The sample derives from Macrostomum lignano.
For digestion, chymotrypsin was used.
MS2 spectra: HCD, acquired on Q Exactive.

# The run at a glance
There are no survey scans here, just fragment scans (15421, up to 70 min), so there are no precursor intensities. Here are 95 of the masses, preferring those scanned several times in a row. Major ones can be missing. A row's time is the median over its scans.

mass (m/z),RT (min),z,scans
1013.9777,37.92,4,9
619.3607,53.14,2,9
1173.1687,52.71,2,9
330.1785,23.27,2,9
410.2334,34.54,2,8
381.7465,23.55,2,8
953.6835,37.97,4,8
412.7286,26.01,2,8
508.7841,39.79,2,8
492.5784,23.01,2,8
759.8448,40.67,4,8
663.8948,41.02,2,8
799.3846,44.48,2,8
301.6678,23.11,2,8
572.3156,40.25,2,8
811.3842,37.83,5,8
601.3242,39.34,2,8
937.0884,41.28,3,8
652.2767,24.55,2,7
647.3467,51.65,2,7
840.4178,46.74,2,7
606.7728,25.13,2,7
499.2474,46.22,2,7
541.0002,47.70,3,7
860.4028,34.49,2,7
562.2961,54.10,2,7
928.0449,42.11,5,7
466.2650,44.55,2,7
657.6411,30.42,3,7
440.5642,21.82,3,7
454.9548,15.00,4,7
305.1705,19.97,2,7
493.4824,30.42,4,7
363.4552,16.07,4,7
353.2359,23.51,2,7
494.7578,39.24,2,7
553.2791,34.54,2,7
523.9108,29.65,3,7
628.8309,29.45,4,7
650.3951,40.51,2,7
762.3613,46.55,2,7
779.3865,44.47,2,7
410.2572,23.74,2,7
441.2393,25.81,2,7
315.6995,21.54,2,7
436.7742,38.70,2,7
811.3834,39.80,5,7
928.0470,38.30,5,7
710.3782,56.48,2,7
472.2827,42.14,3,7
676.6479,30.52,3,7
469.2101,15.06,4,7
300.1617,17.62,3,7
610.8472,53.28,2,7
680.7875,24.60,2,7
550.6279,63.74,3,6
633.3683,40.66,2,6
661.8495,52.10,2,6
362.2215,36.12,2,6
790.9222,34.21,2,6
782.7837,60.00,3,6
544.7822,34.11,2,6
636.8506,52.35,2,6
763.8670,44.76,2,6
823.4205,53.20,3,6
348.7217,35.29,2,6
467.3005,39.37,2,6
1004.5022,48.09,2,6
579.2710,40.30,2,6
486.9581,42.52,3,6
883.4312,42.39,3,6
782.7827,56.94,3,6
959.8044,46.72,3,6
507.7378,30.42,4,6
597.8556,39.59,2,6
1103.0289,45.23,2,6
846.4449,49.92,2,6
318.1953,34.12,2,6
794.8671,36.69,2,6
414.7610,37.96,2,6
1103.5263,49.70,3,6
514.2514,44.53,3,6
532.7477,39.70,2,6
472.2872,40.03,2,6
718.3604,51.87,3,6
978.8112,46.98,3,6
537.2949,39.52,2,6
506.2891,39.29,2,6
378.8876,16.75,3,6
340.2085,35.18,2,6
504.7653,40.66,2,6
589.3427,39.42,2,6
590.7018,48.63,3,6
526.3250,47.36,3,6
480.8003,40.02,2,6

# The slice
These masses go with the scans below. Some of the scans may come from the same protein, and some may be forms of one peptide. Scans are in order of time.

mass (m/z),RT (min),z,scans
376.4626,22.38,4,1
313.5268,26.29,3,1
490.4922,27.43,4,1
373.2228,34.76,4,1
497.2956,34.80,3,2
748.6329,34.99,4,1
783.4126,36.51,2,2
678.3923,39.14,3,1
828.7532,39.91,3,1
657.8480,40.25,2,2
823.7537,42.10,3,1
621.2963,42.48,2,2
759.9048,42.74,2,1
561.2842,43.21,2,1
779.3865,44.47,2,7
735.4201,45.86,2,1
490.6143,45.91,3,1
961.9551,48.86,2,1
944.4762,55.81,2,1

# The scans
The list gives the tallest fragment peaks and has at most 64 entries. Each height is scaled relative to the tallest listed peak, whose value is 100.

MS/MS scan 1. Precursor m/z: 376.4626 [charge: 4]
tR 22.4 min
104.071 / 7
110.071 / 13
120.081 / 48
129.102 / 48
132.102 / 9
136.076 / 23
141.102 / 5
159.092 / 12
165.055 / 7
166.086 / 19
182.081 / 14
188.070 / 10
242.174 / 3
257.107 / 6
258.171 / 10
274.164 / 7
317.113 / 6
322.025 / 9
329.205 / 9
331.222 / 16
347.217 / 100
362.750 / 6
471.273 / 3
Peptide candidates: unknown

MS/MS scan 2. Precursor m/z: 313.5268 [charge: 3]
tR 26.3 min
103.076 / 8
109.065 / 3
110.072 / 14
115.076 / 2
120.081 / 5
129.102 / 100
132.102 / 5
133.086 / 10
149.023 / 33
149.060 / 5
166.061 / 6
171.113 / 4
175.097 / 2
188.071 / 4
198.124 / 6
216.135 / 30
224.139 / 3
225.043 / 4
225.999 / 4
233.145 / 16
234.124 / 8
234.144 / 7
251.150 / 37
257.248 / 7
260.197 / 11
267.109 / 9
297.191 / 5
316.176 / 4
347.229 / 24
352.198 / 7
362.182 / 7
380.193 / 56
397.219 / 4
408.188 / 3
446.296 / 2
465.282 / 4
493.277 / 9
Peptide candidates:
  IHEIVSKL, 98%
From: VWFA domain-containing protein (BOX15_Mlig011403g2, A0A267FF17)
Assigned peaks:
ion	m/z
imm(H)	110.072
y1	132.102
b2	251.150
y2	260.197
y3	347.229
a3	352.198
b3-H2O	362.182
b3	380.193
y4	446.296
a4	465.282
b4	493.277

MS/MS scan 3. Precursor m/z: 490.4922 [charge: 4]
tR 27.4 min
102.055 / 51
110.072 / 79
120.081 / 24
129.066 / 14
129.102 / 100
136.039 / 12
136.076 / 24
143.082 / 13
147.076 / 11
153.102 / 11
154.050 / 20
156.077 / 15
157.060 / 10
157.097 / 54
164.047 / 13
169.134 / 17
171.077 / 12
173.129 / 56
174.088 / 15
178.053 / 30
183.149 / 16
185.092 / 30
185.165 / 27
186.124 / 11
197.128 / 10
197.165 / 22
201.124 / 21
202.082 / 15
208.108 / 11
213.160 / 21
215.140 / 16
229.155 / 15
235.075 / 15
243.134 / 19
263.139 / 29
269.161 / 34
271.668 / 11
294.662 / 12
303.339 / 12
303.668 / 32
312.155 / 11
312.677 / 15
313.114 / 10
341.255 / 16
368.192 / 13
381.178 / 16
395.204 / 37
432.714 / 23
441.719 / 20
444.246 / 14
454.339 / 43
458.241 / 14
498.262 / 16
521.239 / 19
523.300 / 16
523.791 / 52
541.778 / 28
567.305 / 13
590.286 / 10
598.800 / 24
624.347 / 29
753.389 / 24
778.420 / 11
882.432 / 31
Peptide candidates:
  SM[+15.9949]KASLENSLEETKGRY, 99%
From: Keratin, type I cytoskeletal 14 (KRT14, P02533, Homo sapiens) (or a close relative), a common contaminant
Assigned peaks:
ion	m/z
imm(E)	102.055
imm(Y)	136.076
b2-CH4SO	171.077
b2	235.075
y5++	312.677
y6-H2O++	368.192
y3	395.204
y7-H2O++	432.714
y7++	441.719
y8++	498.262
b5	521.239
y4	523.300
y9++	541.778
y10-NH3++	590.286
y10++	598.800
y5	624.347
y6	753.389
y7	882.432

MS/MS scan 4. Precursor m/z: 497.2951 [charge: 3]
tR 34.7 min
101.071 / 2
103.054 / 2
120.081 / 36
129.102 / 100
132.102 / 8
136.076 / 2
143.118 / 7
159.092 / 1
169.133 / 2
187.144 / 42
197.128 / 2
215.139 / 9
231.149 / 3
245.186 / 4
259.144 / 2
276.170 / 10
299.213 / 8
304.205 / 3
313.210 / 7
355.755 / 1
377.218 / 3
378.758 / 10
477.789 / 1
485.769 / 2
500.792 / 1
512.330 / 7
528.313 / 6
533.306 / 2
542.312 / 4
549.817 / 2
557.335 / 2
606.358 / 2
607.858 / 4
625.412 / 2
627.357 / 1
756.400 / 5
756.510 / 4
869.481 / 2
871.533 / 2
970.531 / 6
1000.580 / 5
Peptide candidates:
  FKTIEDLRNKIL, 50%
  FKTIEDLRNKII, 50%
Mass alone cannot separate the I and L versions.
From: Keratin, type I cytoskeletal 14 (KRT14, P02533, Homo sapiens) (or a close relative), a common contaminant
Assigned peaks, taking the likeliest candidate:
ion	m/z
imm(F)	120.081
y1	132.102
y3++	187.144
internal TI-H2O	197.128
internal TI	215.139
y2	245.186
b2-NH3	259.144
b2	276.170
b3	377.218
y6++	378.758
y8++	500.792
internal LRNK	512.330
y9++	557.335
y10++	607.858
y6	756.510
y7	871.533
y8	1000.580

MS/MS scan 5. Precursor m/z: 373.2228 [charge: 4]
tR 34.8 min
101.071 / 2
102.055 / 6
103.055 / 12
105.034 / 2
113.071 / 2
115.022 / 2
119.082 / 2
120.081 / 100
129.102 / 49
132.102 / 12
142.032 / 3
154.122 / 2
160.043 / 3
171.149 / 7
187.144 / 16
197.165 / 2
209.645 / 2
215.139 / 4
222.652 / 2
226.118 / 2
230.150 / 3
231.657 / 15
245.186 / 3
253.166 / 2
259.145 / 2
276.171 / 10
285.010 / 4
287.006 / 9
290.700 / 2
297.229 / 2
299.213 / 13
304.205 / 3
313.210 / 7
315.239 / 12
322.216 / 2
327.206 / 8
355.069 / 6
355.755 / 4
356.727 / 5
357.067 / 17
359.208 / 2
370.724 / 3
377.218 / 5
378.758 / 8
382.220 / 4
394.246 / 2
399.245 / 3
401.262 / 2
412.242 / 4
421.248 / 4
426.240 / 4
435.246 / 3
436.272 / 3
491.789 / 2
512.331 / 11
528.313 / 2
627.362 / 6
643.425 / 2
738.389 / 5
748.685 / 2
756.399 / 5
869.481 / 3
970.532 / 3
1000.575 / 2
Peptide candidates:
  FKTIEDLRNKIL, 50%
  FKTIEDLRNKII, 50%
Mass alone cannot separate the I and L versions.
From: Keratin, type I cytoskeletal 14 (KRT14, P02533, Homo sapiens) (or a close relative), a common contaminant
Assigned peaks, taking the likeliest candidate:
ion	m/z
imm(E)	102.055
imm(F)	120.081
y1	132.102
y3++	187.144
y2	245.186
b2-NH3	259.145
b2	276.171
y5++	322.216
b3-H2O	359.208
b3	377.218
y6++	378.758
internal RNK	399.245
y7++	436.272
y8-H2O++	491.789
internal LRNK	512.331
y5	643.425
y8	1000.575

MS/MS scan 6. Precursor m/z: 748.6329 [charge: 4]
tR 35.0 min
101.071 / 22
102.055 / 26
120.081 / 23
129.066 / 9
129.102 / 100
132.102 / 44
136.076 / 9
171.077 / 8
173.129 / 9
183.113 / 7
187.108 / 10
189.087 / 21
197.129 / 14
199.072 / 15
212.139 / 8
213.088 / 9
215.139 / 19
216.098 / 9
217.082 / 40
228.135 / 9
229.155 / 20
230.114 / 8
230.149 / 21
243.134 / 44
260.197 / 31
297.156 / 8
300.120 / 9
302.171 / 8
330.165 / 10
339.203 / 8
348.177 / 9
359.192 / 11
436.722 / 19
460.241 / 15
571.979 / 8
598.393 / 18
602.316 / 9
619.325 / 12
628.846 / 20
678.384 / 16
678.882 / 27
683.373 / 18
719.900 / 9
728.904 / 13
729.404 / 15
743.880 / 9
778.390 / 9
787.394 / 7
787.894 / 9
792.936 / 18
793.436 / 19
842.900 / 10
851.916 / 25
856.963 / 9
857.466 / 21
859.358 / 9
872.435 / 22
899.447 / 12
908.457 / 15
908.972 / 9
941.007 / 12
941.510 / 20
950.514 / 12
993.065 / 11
Peptide candidates:
  TKTEELNREVATNSELVQSGKSEISEL, 90%
From: Keratin, type I cytoskeletal 14 (KRT14, P02533, Homo sapiens) (or a close relative), a common contaminant
Assigned peaks:
ion	m/z
imm(Q)	101.071
imm(E)	102.055
y1	132.102
b2-H2O	212.139
b2	230.149
y2-H2O	243.134
y3-H2O	330.165
y3	348.177
internal KTE	359.192
b4	460.241
b13++	743.880
b14-H2O++	778.390
b14++	787.394
b14++ isotope	787.894
b15++	851.916
b16-H2O++	899.447
b16++	908.457

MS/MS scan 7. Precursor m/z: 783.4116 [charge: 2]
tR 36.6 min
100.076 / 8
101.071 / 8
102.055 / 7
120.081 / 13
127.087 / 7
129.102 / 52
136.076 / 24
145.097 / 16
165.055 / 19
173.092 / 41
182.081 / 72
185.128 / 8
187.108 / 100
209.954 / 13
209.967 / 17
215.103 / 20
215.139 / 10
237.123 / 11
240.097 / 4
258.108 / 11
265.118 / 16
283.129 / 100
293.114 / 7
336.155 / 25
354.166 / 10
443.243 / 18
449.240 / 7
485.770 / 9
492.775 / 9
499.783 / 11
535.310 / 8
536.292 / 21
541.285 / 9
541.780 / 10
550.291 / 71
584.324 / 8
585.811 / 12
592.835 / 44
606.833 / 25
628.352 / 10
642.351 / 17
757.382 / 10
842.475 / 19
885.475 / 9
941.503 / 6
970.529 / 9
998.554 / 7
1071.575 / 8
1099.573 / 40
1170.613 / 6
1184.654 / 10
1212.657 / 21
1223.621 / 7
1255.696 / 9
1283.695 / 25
Peptide candidates:
  DVKTRLEQEIATY, 99%
From: Keratin, type I cytoskeletal 14 (KRT14, P02533, Homo sapiens) (or a close relative), a common contaminant
Assigned peaks:
ion	m/z
imm(Q)	101.071
imm(E)	102.055
imm(Y)	136.076
internal AT-CO	145.097
internal AT	173.092
y1	182.081
internal IA	185.128
a2	187.108
b2	215.103
internal EQ-H2O	240.097
internal EQ	258.108
y2-H2O	265.118
y2	283.129
y3-H2O	336.155
y3	354.166
y4-H2O	449.240
b8++	485.770
b9-H2O++	541.285
b9-NH3++	541.780
b9++	550.291
b10++	606.833
b11++	642.351
b7	842.475
b8	970.529
a9	1071.575
b9	1099.573
b10	1212.657
y10	1223.621
a11	1255.696
b11	1283.695

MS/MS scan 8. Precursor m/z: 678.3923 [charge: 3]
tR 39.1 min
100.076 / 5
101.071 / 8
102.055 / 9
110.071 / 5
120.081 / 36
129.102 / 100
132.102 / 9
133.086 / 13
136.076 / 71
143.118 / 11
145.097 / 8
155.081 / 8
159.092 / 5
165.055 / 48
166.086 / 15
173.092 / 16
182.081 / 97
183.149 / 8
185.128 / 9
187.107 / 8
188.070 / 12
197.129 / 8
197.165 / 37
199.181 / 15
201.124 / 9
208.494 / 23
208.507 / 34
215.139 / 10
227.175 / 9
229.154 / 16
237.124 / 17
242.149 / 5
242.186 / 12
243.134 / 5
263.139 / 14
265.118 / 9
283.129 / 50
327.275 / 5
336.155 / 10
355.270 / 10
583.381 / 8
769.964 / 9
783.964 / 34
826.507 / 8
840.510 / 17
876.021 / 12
Compared with scan 7, this peptide measures about 467.35 Da heavier. Shared peaks include that scan's y1 and y2. Moved by the same mass, divided by the ion's charge: scan 7's b9++ to 783.964 (b13++ here), b10++ to 840.510 (b14++ here), b11++ to 876.021 (b15++ here).
Peptide candidates:
  KILLDVKTRLEQEIATY, 90%
From: Keratin, type I cytoskeletal 14 (KRT14, P02533, Homo sapiens) (or a close relative), a common contaminant
Assigned peaks:
ion	m/z
imm(Q)	101.071
imm(E)	102.055
imm(Y)	136.076
y1	182.081
b2	242.186
y2-H2O	265.118
y2	283.129
a3	327.275
y3-H2O	336.155
b3	355.270
b5	583.381
b13++	783.964
b14++	840.510
b15++	876.021

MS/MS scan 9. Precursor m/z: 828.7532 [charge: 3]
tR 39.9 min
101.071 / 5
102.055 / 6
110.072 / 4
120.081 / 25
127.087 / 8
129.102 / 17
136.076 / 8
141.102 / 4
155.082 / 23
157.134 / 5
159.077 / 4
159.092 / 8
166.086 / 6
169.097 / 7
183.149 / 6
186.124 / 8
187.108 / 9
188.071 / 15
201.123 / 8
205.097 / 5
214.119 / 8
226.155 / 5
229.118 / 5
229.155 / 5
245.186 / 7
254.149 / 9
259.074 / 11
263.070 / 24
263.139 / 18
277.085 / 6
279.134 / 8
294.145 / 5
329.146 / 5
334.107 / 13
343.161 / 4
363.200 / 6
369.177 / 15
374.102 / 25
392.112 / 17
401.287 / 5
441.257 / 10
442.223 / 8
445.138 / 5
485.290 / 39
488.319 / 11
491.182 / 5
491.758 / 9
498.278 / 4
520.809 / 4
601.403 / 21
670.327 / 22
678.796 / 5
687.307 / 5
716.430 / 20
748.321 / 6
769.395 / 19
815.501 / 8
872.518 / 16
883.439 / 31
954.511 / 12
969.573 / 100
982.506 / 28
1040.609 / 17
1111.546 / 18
Peptide candidates:
  RGQVGGDVNVEM[+15.9949]DAAPGVDLSRIL, 99%
From: Keratin, type I cytoskeletal 14 (KRT14, P02533, Homo sapiens) (or a close relative), a common contaminant
Assigned peaks:
ion	m/z
imm(Q)	101.071
imm(E)	102.055
internal PG-CO	127.087
internal AP-CO	141.102
internal PG	155.082
internal AP	169.097
internal VN-CO	186.124
internal LS	201.123
internal VN	214.119
internal VE	229.118
y2	245.186
internal PGV	254.149
internal EM[+15.9949]-H2O	259.074
internal M[+15.9949]D	263.070
internal EM[+15.9949]	277.085
internal DVN	329.146
internal M[+15.9949]DA	334.107
internal NVE	343.161
internal PGVD	369.177
internal EM[+15.9949]D-H2O	374.102
internal EM[+15.9949]D	392.112
y3	401.287
b4	441.257
b9++	442.223
y9++	485.290
y4	488.319
internal VEM[+15.9949]D	491.182
b10++	491.758
b5	498.278
y10++	520.809
y5	601.403
b7	670.327
b13-NH3++	678.796
b13++	687.307
y6	716.430
b8	769.395
y7	815.501
y8	872.518
b9	883.439
a10	954.511
y9	969.573
b10	982.506
y10	1040.609
b11	1111.546

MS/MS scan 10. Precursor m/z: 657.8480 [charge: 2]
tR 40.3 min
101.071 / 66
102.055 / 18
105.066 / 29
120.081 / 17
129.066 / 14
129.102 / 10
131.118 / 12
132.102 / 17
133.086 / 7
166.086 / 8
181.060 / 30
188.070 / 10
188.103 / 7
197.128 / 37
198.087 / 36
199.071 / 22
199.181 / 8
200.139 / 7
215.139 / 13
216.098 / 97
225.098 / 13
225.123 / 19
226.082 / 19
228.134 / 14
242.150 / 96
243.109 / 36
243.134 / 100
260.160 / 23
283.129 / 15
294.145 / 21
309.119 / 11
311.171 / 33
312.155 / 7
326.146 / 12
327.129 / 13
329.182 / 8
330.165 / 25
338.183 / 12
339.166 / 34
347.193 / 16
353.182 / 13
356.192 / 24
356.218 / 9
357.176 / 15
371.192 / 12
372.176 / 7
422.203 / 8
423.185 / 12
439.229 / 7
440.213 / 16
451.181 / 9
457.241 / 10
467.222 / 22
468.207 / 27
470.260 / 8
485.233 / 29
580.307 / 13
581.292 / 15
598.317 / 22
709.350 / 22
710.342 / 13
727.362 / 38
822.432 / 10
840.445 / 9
Peptide candidates:
  QNLEIELQSQL, 99%
From: Keratin, type I cytoskeletal 14 (KRT14, P02533, Homo sapiens) (or a close relative), a common contaminant
Assigned peaks:
ion	m/z
a1	101.071
imm(E)	102.055
y1	132.102
internal QS-CO	188.103
internal QS-H2O	198.087
internal NL-CO	200.139
internal QS	216.098
b2-H2O	225.098
b2-NH3	226.082
internal NL	228.134
y2-H2O	242.150
b2	243.109
y2-NH3	243.134
y2	260.160
y3-H2O	329.182
y3-NH3	330.165
b3-H2O	338.183
b3-NH3	339.166
y3	347.193
internal ELQ-H2O	353.182
b3	356.192
internal LEI	356.218
internal NLE	357.176
internal ELQ	371.192
internal EIE	372.176
y4-H2O	457.241
b4-H2O	467.222
b4-NH3	468.207
internal NLEI	470.260
b4	485.233
b5-H2O	580.307
b5-NH3	581.292
b5	598.317
b6-H2O	709.350
b6	727.362
b7-H2O	822.432
b7	840.445

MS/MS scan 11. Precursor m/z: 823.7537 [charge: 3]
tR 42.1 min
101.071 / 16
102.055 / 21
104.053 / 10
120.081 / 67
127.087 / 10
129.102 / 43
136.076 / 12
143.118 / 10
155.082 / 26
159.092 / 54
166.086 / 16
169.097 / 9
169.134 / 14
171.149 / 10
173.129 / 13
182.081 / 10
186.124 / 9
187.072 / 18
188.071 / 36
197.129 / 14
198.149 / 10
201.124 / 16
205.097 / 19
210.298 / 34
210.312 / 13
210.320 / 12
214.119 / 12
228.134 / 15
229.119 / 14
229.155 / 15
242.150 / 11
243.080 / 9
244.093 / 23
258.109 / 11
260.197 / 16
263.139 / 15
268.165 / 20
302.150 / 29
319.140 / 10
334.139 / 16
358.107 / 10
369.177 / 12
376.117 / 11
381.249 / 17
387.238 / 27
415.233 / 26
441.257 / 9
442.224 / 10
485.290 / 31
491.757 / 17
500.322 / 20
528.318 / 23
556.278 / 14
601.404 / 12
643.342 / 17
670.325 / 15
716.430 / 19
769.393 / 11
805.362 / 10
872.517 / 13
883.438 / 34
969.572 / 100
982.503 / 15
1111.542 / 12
Peptide candidates:
  RGQVGGDVNVEMDAAPGVDLSRIL as its M+1 isotope, 90%
From: Keratin, type I cytoskeletal 14 (KRT14, P02533, Homo sapiens) (or a close relative), a common contaminant
Assigned peaks:
ion	m/z
imm(Q)	101.071
imm(E)	102.055
imm(M)	104.053
internal VGG	214.119
internal DAA	258.109
internal EMD-H2O	358.107
internal PGVD	369.177
internal EMD	376.117
b4	441.257
b9++	442.224
y9++	485.290
b10++	491.757
b11++	556.278
y5	601.404
b7	670.325
y6	716.430
b8	769.393
y8	872.517
b9	883.438
y9	969.572
b10	982.503
b11	1111.542

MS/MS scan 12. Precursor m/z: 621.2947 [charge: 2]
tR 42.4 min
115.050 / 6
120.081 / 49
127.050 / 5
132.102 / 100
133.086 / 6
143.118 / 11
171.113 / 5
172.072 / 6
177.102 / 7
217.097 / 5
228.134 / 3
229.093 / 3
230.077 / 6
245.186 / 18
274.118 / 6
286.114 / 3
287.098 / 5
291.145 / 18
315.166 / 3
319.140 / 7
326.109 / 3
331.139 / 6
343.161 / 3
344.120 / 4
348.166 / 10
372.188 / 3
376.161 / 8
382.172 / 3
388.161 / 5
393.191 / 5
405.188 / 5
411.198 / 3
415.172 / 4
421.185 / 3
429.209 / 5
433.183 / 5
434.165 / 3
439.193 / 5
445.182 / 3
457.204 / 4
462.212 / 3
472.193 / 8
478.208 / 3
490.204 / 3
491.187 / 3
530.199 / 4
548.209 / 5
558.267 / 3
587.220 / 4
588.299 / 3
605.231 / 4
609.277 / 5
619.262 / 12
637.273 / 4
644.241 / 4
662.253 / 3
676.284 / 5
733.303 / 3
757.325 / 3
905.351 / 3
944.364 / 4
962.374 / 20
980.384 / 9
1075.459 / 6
Peptide candidates:
  GGGFGGGFAGGDGLL as its M+3 isotope, 90%
From: Keratin, type I cytoskeletal 14 (KRT14, P02533, Homo sapiens) (or a close relative), a common contaminant
Assigned peaks:
ion	m/z
b2	115.050
imm(F)	120.081
y1	132.102
internal GL-CO	143.118
internal GL	171.113
b3	172.072
internal GGD	230.077
y2	245.186
internal GGDG	287.098
a4	291.145
b4	319.140
internal GDGL	343.161
a5	348.166
b5	376.161
a6	405.188
b6-H2O	415.172
b6	433.183
a7	462.212
b7-H2O	472.193
b7	490.204
a8	609.277
b8-H2O	619.262
b8	637.273

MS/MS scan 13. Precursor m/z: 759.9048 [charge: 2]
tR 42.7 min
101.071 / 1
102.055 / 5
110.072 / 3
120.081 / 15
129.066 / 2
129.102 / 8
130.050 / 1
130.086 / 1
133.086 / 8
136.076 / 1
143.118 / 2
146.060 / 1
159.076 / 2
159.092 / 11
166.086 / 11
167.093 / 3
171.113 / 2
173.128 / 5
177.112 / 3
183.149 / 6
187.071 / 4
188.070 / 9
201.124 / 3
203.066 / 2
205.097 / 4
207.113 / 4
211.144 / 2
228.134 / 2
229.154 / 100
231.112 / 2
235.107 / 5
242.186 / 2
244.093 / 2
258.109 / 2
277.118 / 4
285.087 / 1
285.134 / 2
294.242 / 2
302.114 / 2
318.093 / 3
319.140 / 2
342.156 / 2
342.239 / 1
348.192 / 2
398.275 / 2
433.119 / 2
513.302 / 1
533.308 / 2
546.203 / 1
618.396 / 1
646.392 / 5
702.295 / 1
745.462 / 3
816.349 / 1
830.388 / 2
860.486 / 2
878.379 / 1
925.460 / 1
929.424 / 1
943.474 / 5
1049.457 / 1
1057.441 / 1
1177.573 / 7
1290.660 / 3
Peptide candidates:
  SFIKGIVDSDDLPL, 99%
From: Histidine kinase/HSP90-like ATPase domain-containing protein (BOX15_Mlig026879g2, A0A267DKT5)
Assigned peaks:
ion	m/z
imm(F)	120.081
internal GI-CO	143.118
internal GI	171.113
internal DS	203.066
a2	207.113
y2-H2O	211.144
y2	229.154
b2	235.107
internal IK	242.186
internal DSD	318.093
y3	342.239
b3	348.192
internal KGIV	398.275
internal DSDD	433.119
b5	533.308
a6	618.396
b6	646.392
b7	745.462
b8	860.486
b11	1177.573
b12	1290.660

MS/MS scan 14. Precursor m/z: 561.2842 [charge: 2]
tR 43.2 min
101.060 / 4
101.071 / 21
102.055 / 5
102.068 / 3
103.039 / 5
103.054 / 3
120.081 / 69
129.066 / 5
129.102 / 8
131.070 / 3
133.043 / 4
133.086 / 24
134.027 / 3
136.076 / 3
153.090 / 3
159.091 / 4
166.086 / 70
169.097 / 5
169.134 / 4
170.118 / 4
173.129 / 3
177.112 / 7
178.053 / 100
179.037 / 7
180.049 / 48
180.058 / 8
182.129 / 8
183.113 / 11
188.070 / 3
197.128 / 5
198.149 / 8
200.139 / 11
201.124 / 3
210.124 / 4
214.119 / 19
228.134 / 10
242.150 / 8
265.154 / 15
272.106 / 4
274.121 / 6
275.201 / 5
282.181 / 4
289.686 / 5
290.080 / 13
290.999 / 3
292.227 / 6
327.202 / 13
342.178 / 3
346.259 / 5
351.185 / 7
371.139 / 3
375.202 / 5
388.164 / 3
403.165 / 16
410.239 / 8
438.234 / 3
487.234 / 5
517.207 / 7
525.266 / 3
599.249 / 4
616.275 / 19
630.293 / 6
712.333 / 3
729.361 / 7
Peptide candidates:
  VNLC[+57.0215]EIQVF, 98%
From: Kringle domain-containing protein (A0A1I8G142)
Assigned peaks:
ion	m/z
imm(Q)	101.071
imm(E)	102.055
imm(F)	120.081
imm(C(cam))	133.043
y1	166.086
b2	214.119
y2	265.154
b3	327.202
y3-H2O	375.202
internal NLC[+57.0215]	388.164
internal LC[+57.0215]E	403.165
b4	487.234
internal NLC[+57.0215]E	517.207
b5-NH3	599.249
b5	616.275
b6-NH3	712.333
b6	729.361

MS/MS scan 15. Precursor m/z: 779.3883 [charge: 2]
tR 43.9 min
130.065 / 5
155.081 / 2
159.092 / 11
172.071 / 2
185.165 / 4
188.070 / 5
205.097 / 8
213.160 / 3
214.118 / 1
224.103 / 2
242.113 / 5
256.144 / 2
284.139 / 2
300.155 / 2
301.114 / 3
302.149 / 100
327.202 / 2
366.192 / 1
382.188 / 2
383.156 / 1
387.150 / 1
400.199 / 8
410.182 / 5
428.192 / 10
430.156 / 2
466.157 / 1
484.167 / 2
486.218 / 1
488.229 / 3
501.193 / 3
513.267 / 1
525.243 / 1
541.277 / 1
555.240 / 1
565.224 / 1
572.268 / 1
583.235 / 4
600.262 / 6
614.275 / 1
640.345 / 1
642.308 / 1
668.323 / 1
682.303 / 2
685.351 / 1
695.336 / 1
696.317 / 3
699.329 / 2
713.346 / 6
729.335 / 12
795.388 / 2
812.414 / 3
Peptide candidates: unknown

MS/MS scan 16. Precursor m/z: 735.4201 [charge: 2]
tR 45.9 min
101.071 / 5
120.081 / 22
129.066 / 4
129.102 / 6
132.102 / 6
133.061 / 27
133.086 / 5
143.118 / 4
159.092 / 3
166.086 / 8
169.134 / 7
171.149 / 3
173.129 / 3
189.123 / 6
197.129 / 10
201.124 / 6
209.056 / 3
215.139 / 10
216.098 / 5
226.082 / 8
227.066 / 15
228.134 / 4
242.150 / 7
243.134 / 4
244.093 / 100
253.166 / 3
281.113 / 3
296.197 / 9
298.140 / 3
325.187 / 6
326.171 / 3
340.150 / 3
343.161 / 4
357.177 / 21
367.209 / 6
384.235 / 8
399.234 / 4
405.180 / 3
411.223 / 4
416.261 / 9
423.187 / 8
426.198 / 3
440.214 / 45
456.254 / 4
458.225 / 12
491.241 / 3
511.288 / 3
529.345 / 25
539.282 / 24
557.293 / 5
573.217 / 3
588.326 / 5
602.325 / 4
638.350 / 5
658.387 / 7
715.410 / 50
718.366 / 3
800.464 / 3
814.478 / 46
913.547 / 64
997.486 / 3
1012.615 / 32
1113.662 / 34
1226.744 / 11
Peptide candidates:
  DQLTVVVGEIRQL, 99%
From: VWFA domain-containing protein (BOX15_Mlig032082g1, A0A267ELE4)
Assigned peaks:
ion	m/z
imm(Q)	101.071
y1	132.102
internal TV-CO	173.129
internal LT-H2O	197.129
internal TV	201.124
internal LT	215.139
a2	216.098
b2-H2O	226.082
b2-NH3	227.066
y2-H2O	242.150
y2-NH3	243.134
b2	244.093
b3-NH3	340.150
b3	357.177
y3-NH3	399.234
y3	416.261
b4-H2O	440.214
internal GEIR	456.254
b4	458.225
y4	529.345
b5-H2O	539.282
b5	557.293
b6-H2O	638.350
y5	658.387
y6	715.410
y7	814.478
y8	913.547
y9	1012.615
y10	1113.662
y11	1226.744

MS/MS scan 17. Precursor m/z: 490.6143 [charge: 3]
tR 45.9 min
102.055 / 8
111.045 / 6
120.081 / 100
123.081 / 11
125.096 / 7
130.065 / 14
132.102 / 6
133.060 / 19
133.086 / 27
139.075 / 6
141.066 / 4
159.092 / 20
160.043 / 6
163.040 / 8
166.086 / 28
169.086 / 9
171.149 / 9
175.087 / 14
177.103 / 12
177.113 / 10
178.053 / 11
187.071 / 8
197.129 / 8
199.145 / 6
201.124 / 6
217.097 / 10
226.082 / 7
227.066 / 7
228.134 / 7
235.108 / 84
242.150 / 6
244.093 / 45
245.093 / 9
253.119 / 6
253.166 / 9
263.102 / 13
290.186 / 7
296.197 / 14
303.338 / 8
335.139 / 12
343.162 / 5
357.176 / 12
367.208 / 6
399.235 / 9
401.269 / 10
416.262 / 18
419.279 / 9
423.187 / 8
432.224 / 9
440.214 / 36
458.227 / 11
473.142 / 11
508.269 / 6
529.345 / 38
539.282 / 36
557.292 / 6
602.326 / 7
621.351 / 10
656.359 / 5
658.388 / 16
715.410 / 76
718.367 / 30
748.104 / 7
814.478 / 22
Same neutral mass as scan 16, in a different charge state and at about the same time. Shared peaks include that scan's b4, b5, y1, y3, y4, y5, y6 and y7.
Peptide candidates:
  DQLTVVVGEIRQL, 99%
From: VWFA domain-containing protein (BOX15_Mlig032082g1, A0A267ELE4)
Assigned peaks:
ion	m/z
imm(E)	102.055
y1	132.102
b2-H2O	226.082
b2-NH3	227.066
y2-H2O	242.150
b2	244.093
b3	357.176
y3-NH3	399.235
y3	416.262
b4-H2O	440.214
b4	458.227
y4	529.345
b5-H2O	539.282
b5	557.292
b6	656.359
y5	658.388
y6	715.410
y7	814.478

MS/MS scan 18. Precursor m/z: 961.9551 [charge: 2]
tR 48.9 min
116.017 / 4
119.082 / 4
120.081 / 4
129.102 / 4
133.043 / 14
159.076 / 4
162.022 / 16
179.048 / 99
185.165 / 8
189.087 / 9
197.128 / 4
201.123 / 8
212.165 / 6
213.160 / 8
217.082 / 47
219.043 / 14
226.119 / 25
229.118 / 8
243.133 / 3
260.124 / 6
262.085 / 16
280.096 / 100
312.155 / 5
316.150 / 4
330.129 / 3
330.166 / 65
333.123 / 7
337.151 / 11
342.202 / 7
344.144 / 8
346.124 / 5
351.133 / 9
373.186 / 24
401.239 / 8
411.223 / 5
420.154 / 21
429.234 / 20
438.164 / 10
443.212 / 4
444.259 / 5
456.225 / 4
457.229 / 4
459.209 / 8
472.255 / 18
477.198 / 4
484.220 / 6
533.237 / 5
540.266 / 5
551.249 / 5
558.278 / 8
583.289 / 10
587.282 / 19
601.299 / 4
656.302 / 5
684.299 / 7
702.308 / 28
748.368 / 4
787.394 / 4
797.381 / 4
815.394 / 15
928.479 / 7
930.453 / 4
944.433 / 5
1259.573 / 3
Peptide candidates:
  SELVEPQFVDDIISATC[+57.0215], 99%
From: VWFA domain-containing protein (BOX15_Mlig011403g2, A0A267FF17)
Assigned peaks:
ion	m/z
imm(F)	120.081
imm(C(cam))	133.043
internal SA	159.076
y1	179.048
internal LV-CO	185.165
a2	189.087
internal IS	201.123
internal LV	213.160
b2	217.082
internal PQ	226.119
internal VE	229.118
internal EL	243.133
internal SAT	260.124
y2-H2O	262.085
y2	280.096
b3-H2O	312.155
internal VDD	330.129
b3	330.166
y3-H2O	333.123
internal ELV	342.202
internal DDI	344.144
y3	351.133
internal PQF	373.186
a4	401.239
b4-H2O	411.223
y4-H2O	420.154
b4	429.234
y4	438.164
internal VDDI	443.212
internal DDII	457.229
internal PQFV	472.255
internal FVDD	477.198
y5-H2O	533.237
b5-H2O	540.266
y5	551.249
b5	558.278
internal PQFVD	587.282
internal PQFVDD	702.308
b8	930.453
b11	1259.573

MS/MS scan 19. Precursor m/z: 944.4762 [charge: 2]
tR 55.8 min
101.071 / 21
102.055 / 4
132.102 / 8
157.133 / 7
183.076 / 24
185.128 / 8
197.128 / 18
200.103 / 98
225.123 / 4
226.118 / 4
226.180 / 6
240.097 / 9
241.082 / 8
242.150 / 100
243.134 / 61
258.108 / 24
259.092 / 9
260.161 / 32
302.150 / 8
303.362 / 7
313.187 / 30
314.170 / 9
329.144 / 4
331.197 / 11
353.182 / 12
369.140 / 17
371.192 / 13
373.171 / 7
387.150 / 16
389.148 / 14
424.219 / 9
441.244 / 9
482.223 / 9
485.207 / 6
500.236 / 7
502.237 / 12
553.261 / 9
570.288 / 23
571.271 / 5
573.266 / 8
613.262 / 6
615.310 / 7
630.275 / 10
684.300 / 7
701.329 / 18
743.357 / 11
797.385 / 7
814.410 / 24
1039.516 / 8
Peptide candidates:
  AQIQEMIGSVEEQLAQL as its M+1 isotope, 90%
  AQIQEMIGSVEEQ[+0.9840]LAQL, 5%
Deamidation and a 13C precursor both add about 1 Da.
From: Keratin, type I cytoskeletal 14 (KRT14, P02533, Homo sapiens) (or a close relative), a common contaminant
Assigned peaks, taking the likeliest candidate:
ion	m/z
imm(Q)	101.071
imm(E)	102.055
y1	132.102
internal LA-CO	157.133
b2-NH3	183.076
internal LA	185.128
b2	200.103
internal QE-H2O	240.097
internal EE-H2O	241.082
y2-H2O	242.150
y2-NH3	243.134
internal QE	258.108
internal EE	259.092
y2	260.161
b3	313.187
y3-NH3	314.170
y3	331.197
internal IQE-H2O	353.182
internal EEQ-H2O	369.140
internal IQE	371.192
internal GSVE	373.171
internal EEQ	387.150
internal QEM	389.148
b4-NH3	424.219
b4	441.244
internal EEQL	500.236
internal IQEM	502.237
b5-NH3	553.261
b5	570.288
b6-NH3	684.300
b6	701.329
b7-NH3	797.385
b7	814.410
b10-H2O	1039.516

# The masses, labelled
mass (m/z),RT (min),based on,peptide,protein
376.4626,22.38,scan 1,unknown,-
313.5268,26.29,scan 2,IHEIVSKL,VWFA domain-containing protein (A0A267FF17)
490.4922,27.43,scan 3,SM[+15.9949]KASLENSLEETKGRY,"KRT14 of Homo sapiens (or a close relative), a contaminant"
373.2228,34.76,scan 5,FKTIEDLRNKIL (I or L uncertain),"KRT14 of Homo sapiens (or a close relative), a contaminant"
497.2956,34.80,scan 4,FKTIEDLRNKIL (I or L uncertain),"KRT14 of Homo sapiens (or a close relative), a contaminant"
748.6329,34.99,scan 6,TKTEELNREVATNSELVQSGKSEISEL,"KRT14 of Homo sapiens (or a close relative), a contaminant"
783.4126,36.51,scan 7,DVKTRLEQEIATY,"KRT14 of Homo sapiens (or a close relative), a contaminant"
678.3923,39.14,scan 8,KILLDVKTRLEQEIATY,"KRT14 of Homo sapiens (or a close relative), a contaminant"
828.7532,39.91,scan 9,RGQVGGDVNVEM[+15.9949]DAAPGVDLSRIL,"KRT14 of Homo sapiens (or a close relative), a contaminant"
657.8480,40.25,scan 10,QNLEIELQSQL,"KRT14 of Homo sapiens (or a close relative), a contaminant"
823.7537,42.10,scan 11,RGQVGGDVNVEMDAAPGVDLSRIL as its M+1 isotope,"KRT14 of Homo sapiens (or a close relative), a contaminant"
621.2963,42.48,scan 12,GGGFGGGFAGGDGLL as its M+3 isotope,"KRT14 of Homo sapiens (or a close relative), a contaminant"
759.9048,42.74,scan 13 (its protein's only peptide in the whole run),SFIKGIVDSDDLPL,Histidine kinase/HSP90-like ATPase domain-containing protein (A0A267DKT5) (rests on one peptide)
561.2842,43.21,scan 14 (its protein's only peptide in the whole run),VNLC[+57.0215]EIQVF,Kringle domain-containing protein (A0A1I8G142) (rests on one peptide)
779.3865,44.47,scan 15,unknown,-
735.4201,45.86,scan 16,DQLTVVVGEIRQL,VWFA domain-containing protein (A0A267ELE4)
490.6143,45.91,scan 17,DQLTVVVGEIRQL,VWFA domain-containing protein (A0A267ELE4)
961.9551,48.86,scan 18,SELVEPQFVDDIISATC[+57.0215],VWFA domain-containing protein (A0A267FF17)
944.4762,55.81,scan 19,AQIQEMIGSVEEQLAQL as its M+1 isotope,"KRT14 of Homo sapiens (or a close relative), a contaminant"

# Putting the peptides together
- Scans 2 and 18: 2 peptides of VWFA domain-containing protein (BOX15_Mlig011403g2, A0A267FF17). These scans cover residues 71-78 and 1123-1139 of its 1513 residues.
- Scans 3, 4, 5, 6, 7, 8, 9, 10, 11, 12 and 19: 9 peptides of Keratin, type I cytoskeletal 14 (KRT14, P02533, Homo sapiens), a common contaminant. These scans cover residues 97-111, 166-177, 261-284, 308-334, 339-366, 371-387 and 399-415 of its 472 residues.